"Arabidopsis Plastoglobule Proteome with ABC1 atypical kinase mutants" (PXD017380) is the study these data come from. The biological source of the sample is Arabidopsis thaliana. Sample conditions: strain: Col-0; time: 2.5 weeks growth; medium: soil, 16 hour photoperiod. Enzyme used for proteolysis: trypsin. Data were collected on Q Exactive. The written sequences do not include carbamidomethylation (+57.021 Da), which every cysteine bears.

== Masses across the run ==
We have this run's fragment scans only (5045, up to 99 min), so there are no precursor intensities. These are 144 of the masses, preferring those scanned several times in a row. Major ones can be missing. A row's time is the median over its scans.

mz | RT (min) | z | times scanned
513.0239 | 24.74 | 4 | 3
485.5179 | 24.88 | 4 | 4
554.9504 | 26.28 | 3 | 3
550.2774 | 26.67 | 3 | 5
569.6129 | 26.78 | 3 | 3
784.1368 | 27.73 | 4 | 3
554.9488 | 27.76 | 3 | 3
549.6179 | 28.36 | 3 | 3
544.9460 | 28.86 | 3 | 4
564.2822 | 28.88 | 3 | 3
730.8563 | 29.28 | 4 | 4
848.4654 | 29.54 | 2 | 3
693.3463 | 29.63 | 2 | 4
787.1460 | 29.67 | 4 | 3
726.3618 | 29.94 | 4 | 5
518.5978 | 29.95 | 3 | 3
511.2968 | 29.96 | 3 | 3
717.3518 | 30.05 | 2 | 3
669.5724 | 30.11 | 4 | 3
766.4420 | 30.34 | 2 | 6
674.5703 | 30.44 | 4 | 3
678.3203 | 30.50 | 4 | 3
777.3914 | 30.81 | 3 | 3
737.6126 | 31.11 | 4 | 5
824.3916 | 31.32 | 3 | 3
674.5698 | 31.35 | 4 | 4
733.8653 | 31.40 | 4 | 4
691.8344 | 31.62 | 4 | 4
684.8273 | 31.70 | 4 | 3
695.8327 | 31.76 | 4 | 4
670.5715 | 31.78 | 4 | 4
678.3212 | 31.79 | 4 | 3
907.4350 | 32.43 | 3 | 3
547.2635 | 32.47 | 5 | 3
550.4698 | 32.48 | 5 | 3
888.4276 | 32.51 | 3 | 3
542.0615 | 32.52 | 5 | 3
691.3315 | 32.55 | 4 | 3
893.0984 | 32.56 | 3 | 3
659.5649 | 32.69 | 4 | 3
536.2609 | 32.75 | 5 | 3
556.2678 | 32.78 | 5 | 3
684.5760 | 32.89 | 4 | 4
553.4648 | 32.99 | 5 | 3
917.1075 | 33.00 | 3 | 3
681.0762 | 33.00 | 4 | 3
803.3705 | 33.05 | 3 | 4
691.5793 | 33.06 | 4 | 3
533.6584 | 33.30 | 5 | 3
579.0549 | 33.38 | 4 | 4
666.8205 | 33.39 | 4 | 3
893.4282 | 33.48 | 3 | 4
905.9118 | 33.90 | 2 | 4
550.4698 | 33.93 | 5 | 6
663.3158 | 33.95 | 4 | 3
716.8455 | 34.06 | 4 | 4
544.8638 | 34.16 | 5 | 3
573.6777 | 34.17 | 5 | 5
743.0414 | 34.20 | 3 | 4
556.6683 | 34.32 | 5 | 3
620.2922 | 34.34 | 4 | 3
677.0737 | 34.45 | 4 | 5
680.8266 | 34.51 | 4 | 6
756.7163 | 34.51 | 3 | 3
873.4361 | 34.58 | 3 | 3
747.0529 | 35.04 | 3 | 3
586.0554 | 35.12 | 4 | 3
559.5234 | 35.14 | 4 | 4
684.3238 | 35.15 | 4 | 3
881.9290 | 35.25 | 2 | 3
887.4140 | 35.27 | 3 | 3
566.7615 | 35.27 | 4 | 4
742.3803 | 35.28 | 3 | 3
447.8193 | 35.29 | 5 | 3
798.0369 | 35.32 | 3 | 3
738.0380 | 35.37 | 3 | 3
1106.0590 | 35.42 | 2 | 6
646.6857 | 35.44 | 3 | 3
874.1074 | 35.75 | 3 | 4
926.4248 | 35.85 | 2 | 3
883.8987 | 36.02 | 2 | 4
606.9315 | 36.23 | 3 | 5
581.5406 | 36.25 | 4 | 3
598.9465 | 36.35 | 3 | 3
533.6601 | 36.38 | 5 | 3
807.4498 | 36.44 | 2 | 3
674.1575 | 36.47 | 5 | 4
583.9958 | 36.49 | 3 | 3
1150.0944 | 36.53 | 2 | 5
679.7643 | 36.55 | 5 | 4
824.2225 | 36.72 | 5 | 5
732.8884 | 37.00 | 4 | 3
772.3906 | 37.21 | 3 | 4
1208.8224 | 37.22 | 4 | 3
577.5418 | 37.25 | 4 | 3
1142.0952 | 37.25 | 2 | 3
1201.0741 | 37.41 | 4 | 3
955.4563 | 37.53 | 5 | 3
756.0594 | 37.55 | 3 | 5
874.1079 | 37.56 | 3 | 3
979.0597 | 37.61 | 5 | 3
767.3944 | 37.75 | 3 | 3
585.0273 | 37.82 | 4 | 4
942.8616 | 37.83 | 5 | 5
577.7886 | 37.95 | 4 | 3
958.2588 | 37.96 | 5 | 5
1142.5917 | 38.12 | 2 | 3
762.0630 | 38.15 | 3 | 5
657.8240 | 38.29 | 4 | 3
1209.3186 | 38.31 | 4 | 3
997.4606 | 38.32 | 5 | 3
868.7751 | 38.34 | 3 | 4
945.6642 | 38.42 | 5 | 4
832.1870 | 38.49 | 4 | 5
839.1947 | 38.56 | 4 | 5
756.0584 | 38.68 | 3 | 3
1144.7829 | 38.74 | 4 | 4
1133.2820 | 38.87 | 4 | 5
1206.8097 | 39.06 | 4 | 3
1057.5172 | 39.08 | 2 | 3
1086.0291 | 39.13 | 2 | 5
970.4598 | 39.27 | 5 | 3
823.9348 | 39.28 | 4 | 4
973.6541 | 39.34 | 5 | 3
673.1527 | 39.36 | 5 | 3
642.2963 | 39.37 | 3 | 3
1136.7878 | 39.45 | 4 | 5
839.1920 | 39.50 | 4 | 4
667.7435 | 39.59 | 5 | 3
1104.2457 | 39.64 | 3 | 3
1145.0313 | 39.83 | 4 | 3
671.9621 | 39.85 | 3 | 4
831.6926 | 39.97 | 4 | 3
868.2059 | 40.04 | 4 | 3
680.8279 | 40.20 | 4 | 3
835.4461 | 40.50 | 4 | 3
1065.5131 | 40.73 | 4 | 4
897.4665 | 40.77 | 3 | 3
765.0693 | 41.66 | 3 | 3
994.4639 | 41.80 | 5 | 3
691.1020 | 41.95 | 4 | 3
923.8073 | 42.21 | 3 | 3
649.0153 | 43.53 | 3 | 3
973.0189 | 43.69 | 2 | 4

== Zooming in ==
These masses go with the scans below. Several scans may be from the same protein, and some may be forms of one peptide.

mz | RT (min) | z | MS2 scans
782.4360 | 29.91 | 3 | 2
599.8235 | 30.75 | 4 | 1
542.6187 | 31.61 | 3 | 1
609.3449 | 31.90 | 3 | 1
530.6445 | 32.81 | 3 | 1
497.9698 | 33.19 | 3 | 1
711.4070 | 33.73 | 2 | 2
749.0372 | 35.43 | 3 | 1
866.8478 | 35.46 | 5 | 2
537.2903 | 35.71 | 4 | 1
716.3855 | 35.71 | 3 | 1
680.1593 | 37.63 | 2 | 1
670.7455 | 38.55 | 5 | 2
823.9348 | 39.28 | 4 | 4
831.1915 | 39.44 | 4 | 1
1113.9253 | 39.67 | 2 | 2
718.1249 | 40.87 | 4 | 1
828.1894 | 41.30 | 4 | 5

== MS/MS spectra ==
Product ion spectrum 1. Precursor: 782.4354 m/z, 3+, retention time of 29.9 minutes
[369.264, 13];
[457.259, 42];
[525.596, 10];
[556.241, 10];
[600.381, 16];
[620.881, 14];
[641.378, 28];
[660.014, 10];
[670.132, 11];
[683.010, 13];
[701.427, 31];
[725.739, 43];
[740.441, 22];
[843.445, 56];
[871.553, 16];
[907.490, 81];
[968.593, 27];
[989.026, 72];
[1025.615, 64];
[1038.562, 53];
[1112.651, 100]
What each peak is: {"y6": 600.381, "y7": 701.427, "y9": 871.553, "y10": 968.593, "y11": 1025.615, "y12": 1112.651, "y13++": 620.881, "y17++": 843.445, "y18++": 907.490, "y19++": 989.026, "y20++": 1038.562}
Call: AVVVYKTDDNKSGPGLTAAVIAR
Confidence: 0.99
Source protein: Copper chaperone for superoxide dismutase, chloroplastic/cytosolic (CCS, Q9LD47)

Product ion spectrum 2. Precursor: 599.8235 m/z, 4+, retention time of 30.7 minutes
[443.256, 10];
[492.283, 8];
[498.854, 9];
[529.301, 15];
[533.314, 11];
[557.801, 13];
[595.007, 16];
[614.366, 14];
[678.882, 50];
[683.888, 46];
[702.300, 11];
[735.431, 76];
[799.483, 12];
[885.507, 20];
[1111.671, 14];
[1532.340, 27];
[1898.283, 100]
What each peak is: {"y5": 529.301, "y8": 885.507, "y8++": 443.256, "y13++": 683.888, "b6": 702.300}
Call: MSQHFASLKPGDVLEVKGPVEK
Confidence: 0.60
Source protein: NADH-cytochrome b5 reductase-like protein (CBR2, P83291), if the peptide is right

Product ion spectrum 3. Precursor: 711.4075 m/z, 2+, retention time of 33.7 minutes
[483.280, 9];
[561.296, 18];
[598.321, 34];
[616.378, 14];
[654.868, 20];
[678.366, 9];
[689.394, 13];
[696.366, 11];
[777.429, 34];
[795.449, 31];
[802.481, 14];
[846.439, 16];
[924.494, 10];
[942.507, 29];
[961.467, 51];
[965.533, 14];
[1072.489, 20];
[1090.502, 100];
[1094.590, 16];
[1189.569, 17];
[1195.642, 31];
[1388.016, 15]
What each peak is: {"y5": 561.296, "y6": 689.394, "y7": 802.481, "y8": 965.533, "y8++": 483.280, "y9": 1094.590, "y10": 1195.642, "y10++": 598.321, "y11++": 654.868}
Call: ILTEYLKGIESR
Confidence: 0.99
Source protein: Uncharacterized protein (At2g21385, A0A654EUS8)

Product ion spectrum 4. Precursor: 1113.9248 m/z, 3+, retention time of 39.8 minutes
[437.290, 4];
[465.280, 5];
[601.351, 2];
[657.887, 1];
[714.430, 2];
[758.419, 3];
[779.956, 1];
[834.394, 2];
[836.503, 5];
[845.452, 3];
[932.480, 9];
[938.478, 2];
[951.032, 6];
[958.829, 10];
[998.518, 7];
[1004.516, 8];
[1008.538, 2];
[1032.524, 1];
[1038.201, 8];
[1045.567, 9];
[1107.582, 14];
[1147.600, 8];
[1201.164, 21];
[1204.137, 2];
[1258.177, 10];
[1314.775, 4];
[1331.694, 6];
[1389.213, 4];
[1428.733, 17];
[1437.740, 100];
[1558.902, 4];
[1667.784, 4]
What each peak is: no assignments
Call: unknown

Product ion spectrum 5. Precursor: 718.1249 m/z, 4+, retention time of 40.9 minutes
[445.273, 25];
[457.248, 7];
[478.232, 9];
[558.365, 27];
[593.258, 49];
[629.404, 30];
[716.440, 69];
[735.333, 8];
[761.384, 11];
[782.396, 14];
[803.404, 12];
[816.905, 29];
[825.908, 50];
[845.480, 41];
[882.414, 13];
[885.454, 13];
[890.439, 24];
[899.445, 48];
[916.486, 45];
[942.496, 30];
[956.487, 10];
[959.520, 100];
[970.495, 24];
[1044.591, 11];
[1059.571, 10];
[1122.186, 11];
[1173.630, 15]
What each peak is: {"y4": 445.273, "y5": 558.365, "y6": 629.404, "y7": 716.440, "y8": 845.480, "y9": 959.520, "y23+++": 885.454, "b4": 478.232, "b5": 593.258, "b7": 803.404, "b8": 916.486, "b9": 1044.591, "b13++": 782.396, "b14++": 825.908, "b15++": 899.445, "y9-NH3": 942.496, "b14-H2O++": 816.905, "b15-H2O++": 890.439}
Call: SKDFDPLLKQFDESFINESAINAIK
Confidence: 0.99
Source protein: Protein MET1, chloroplastic (MET1, Q94BS2)

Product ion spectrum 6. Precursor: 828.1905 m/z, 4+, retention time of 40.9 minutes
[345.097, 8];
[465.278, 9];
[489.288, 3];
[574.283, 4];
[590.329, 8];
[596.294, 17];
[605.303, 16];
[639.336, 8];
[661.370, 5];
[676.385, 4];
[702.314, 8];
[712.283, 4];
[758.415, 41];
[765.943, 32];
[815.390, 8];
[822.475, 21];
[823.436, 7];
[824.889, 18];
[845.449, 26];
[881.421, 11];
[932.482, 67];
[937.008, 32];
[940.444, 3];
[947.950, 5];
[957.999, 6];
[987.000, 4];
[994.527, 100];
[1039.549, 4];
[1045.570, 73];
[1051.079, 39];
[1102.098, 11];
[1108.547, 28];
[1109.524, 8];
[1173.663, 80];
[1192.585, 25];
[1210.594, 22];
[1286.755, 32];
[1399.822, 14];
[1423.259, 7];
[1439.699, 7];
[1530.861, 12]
What each peak is: {"y5": 590.329, "y6": 661.370, "y7": 758.415, "y8": 845.449, "y9": 932.482, "y10": 1045.570, "y11": 1173.663, "y12": 1286.755, "y13": 1399.822, "y14": 1530.861, "y14++": 765.943, "y15++": 822.475, "y17++": 937.008, "y19++": 1051.079, "b4": 465.278, "b6": 676.385, "b7": 823.436, "b9": 994.527, "b10": 1108.547, "b11++": 605.303, "b11-NH3": 1192.585, "b11-H2O++": 596.294, "b15-H2O++": 824.889, "b16-H2O++": 881.421}
Call: IITHPNFNGNTLDNDIMLIKLSSPATLNSR
Confidence: 0.99
Source protein: Trypsin (P00761, Sus scrofa), a common contaminant

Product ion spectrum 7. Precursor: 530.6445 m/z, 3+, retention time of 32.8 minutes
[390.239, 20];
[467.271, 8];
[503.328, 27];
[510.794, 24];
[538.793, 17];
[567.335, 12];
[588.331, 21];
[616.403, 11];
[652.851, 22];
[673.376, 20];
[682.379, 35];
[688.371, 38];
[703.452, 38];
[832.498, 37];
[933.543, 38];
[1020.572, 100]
What each peak is: {"y3": 390.239, "y4": 503.328, "y5": 616.403, "y6": 703.452, "y7": 832.498, "y8": 933.543, "y8++": 467.271, "y9": 1020.572, "y9++": 510.794, "y10++": 567.335, "y12++": 682.379, "y12-H2O++": 673.376}
Call: LIETLSTESILSKR
Confidence: 0.99
Source protein: WPP domain-containing protein 1 (WPP1, Q9FMH6) (or a close relative)

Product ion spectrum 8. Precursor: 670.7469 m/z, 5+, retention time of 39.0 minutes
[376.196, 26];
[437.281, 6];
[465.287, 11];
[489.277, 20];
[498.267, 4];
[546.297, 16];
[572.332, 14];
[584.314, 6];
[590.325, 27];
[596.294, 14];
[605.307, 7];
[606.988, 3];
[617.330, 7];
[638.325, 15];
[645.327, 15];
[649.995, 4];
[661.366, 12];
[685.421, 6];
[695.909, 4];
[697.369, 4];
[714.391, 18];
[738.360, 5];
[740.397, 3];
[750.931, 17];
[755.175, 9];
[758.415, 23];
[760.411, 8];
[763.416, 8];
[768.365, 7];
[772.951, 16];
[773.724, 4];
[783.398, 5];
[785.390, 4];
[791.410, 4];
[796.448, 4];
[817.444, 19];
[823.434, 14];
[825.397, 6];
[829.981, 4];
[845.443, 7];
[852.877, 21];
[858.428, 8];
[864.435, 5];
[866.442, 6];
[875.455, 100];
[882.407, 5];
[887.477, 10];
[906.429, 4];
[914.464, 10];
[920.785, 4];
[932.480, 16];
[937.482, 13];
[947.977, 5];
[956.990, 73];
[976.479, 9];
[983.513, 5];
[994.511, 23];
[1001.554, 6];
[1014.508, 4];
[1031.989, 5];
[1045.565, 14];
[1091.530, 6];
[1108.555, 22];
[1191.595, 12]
Against scan 6, this peptide measures about 39.97 Da heavier. Shared peaks include that scan's b10, b11++, y5, y6, y7, y8, y9 and y10. Shifted by that mass, divided by the ion's charge: scan 6's y17++ to 956.990.
What each peak is: {"y3": 376.196, "y4": 489.277, "y5": 590.325, "y6": 661.366, "y7": 758.415, "y8": 845.443, "y9": 932.480, "y10": 1045.565, "y17++": 956.990, "y17+++": 638.325, "y18++": 1014.508, "b4": 465.287, "b7": 823.434, "b8": 937.482, "b9": 994.511, "b10": 1108.555, "b11++": 605.307, "b25+++": 920.785, "y7-H2O": 740.397, "y9-H2O": 914.464, "y17-H2O++": 947.977, "b10-NH3": 1091.530, "b11-H2O": 1191.595, "b11-H2O++": 596.294}
Call: IITHPNFNGNTLDNDIM[Oxidation]LIKLSSPATLNSR plus an aluminium ion in place of three protons (+23.958 Da), site not determined
Confidence: 0.90
Source protein: Trypsin (P00761, Sus scrofa), a common contaminant

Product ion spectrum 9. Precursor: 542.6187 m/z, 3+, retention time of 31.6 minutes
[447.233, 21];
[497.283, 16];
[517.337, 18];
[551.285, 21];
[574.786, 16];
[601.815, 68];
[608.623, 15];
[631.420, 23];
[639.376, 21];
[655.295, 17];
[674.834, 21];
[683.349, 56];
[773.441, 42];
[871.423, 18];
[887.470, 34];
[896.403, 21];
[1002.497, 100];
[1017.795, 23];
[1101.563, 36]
What each peak is: {"y3": 447.233, "y7": 887.470, "y8": 1002.497, "y9": 1101.563, "y9++": 551.285, "y10++": 601.815, "y11++": 683.349, "y11-NH3++": 674.834}
Call: IFYTVDNPTKNWK
Confidence: 0.99
Source protein: NADH-cytochrome b5 reductase-like protein (CBR2, P83291)

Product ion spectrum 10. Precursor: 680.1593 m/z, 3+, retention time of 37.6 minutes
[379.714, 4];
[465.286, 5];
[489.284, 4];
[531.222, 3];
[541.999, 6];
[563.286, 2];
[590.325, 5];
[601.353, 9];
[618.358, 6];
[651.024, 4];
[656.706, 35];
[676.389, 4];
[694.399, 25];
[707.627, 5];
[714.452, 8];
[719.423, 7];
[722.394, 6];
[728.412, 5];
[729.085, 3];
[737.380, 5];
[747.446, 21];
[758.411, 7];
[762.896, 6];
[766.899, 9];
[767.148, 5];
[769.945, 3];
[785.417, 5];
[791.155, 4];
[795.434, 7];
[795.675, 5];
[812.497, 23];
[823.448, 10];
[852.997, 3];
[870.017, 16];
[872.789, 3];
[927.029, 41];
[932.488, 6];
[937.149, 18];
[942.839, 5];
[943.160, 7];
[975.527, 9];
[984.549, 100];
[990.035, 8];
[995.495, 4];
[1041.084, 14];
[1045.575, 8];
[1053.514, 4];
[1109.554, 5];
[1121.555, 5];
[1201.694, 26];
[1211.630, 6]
What each peak is: no assignments
Call: no reliable match

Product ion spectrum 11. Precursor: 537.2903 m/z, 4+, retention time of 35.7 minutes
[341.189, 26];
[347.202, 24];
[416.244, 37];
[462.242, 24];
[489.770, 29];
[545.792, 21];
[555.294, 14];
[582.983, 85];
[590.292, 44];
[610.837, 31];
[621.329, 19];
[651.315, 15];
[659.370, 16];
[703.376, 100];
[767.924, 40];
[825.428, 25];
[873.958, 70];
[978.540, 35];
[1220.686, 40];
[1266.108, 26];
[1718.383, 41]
What each peak is: {"y3": 347.202, "y5": 590.292, "y6": 703.376, "y7++": 416.244, "y8": 978.540, "y8++": 489.770, "y10": 1220.686, "y10++": 610.837, "y12++": 767.924, "y13++": 825.428, "y14++": 873.958, "y14+++": 582.983}
Call: TALNPDKWLEFKLQDTAR
Confidence: 0.99
Source protein: NADH-cytochrome b5 reductase-like protein (CBR2, P83291)

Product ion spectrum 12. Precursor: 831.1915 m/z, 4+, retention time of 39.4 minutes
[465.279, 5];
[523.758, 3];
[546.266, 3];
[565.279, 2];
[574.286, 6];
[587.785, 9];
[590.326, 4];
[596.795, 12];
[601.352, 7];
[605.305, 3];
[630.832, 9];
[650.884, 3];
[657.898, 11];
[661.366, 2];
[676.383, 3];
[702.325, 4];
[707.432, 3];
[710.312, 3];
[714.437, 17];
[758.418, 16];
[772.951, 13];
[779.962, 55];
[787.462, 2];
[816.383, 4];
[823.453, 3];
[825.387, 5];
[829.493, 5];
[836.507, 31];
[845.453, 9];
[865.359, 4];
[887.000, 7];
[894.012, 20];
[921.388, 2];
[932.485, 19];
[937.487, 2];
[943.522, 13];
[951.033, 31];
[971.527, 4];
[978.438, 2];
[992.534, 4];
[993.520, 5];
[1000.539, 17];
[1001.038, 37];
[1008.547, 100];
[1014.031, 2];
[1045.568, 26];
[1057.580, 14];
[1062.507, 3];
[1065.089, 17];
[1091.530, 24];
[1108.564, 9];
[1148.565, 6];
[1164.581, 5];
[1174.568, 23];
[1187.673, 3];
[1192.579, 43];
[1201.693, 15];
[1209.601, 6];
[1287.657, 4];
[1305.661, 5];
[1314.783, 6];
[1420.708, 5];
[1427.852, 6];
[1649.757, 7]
What each peak is: no assignments
Call: unknown

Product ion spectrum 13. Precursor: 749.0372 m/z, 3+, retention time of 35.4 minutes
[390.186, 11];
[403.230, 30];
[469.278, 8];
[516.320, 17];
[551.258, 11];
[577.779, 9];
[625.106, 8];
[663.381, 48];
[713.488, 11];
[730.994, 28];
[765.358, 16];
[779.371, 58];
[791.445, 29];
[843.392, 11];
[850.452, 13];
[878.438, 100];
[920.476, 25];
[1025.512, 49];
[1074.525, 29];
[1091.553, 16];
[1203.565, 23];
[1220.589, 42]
What each peak is: no assignments
Call: unassigned

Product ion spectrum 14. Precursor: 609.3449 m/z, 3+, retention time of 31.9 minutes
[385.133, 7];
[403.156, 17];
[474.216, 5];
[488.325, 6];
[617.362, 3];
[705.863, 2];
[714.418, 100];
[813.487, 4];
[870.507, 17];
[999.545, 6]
What each peak is: no assignments
Call: no peptide assigned

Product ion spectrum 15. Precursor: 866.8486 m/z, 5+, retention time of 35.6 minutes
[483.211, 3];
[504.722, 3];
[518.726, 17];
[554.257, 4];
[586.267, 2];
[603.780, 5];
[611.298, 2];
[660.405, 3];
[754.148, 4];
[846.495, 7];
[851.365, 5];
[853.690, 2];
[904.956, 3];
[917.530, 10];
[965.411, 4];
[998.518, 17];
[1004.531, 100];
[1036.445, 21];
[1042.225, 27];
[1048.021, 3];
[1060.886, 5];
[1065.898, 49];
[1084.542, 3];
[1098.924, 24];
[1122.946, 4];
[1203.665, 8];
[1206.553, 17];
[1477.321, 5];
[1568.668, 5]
What each peak is: no assignments
Call: none found

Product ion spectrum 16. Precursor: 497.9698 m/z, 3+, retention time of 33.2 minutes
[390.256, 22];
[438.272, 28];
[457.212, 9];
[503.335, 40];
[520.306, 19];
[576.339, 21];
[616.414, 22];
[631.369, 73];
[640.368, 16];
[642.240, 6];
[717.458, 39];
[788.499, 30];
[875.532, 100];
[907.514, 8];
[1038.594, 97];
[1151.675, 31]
What each peak is: {"y4": 503.335, "y5": 616.414, "y6": 717.458, "y7": 788.499, "y8": 875.532, "y8++": 438.272, "y9": 1038.594, "y10": 1151.675, "y10++": 576.339, "y11++": 640.368, "y11-H2O++": 631.369}
Call: VLQLYSATILSKR
Confidence: 0.99
Source protein: Uncharacterized protein (At2g21385, A0A654EUS8)

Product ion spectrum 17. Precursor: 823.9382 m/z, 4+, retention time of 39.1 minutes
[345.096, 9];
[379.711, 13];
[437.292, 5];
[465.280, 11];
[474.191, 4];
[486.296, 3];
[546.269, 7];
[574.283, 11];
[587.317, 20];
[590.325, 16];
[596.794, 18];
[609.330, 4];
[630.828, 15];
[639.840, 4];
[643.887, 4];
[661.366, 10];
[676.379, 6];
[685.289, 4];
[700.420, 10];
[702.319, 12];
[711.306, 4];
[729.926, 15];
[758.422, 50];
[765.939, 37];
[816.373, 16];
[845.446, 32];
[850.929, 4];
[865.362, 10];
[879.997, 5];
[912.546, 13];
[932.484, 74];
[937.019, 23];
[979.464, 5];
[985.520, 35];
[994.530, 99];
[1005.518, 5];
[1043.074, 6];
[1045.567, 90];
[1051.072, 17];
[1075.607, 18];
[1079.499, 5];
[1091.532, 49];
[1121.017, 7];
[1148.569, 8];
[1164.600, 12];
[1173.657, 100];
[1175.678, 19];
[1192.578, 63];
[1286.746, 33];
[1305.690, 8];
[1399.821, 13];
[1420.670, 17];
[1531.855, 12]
What each peak is: {"y5": 590.325, "y6": 661.366, "y7": 758.422, "y7++": 379.711, "y8": 845.446, "y9": 932.484, "y10": 1045.567, "y11": 1173.657, "y12": 1286.746, "y13": 1399.821, "y13++": 700.420, "y14++": 765.939, "y16++": 879.997, "y17++": 937.019, "y18++": 994.530, "y19++": 1051.072, "b4": 465.280, "b6": 676.379, "b10": 1091.532, "b10++": 546.269, "b11": 1192.578, "b11++": 596.794, "y18-H2O++": 985.520, "b15-H2O++": 816.373, "a4": 437.292}
Call: IITHPNFN[Ammonia-loss]GNTLDNDIMLIKLSSPATLNSR
Confidence: 0.30
Source protein: Trypsin (P00761, Sus scrofa), a common contaminant, if the peptide is right

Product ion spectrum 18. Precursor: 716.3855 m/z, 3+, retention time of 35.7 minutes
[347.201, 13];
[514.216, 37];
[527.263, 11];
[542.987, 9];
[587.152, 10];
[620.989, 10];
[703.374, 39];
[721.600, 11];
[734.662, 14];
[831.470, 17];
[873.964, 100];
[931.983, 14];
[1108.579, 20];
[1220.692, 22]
What each peak is: {"y3": 347.201, "y6": 703.374, "y7": 831.470, "y14++": 873.964, "y15+++": 620.989, "internal PDKW": 527.263}
Call: TALNPDKWLEFKLQDTAR isolated at M+1
Confidence: 0.60
Source protein: NADH-cytochrome b5 reductase-like protein (CBR2, P83291), if the peptide is right

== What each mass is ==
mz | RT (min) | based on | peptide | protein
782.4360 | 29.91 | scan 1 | AVVVYKTDDNKSGPGLTAAVIAR | CCS
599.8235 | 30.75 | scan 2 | MSQHFASLKPGDVLEVKGPVEK (uncertain) | CBR2, if the peptide is right
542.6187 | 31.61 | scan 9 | IFYTVDNPTKNWK | CBR2
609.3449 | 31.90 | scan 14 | unknown | -
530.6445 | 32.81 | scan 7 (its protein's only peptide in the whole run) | LIETLSTESILSKR | WPP1 (or a close relative) (rests on one peptide)
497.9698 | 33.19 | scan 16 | VLQLYSATILSKR | Uncharacterized protein (A0A654EUS8)
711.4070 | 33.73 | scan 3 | ILTEYLKGIESR | Uncharacterized protein (A0A654EUS8)
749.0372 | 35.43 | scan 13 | unknown | -
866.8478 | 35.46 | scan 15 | unknown | -
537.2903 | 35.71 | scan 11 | TALNPDKWLEFKLQDTAR | CBR2
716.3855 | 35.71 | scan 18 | TALNPDKWLEFKLQDTAR isolated at M+1 (uncertain) | CBR2, if the peptide is right
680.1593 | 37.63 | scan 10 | unknown | -
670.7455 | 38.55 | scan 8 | IITHPNFNGNTLDNDIM[Oxidation]LIKLSSPATLNSR plus an aluminium ion in place of three protons (+23.958 Da), site not determined | Trypsin (P00761) of Sus scrofa, a contaminant
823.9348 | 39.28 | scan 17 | IITHPNFN[Ammonia-loss]GNTLDNDIMLIKLSSPATLNSR (only a guess) | Trypsin (P00761) of Sus scrofa, a contaminant, if the peptide is right
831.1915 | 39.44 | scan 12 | unknown | -
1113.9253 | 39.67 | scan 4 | unknown | -
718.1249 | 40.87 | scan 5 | SKDFDPLLKQFDESFINESAINAIK | MET1
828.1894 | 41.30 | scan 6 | IITHPNFNGNTLDNDIMLIKLSSPATLNSR | Trypsin (P00761) of Sus scrofa, a contaminant

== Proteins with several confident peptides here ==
- Scans 3 and 16: 2 peptides of Uncharacterized protein (At2g21385, A0A654EUS8). These scans cover residues 226-238 and 309-320 of its 330 residues.
- Scans 9 and 11: 2 peptides of NADH-cytochrome b5 reductase-like protein (CBR2, P83291). These scans cover residues 71-88 and 250-262 of its 328 residues. Scans 2 and 18 may belong here too.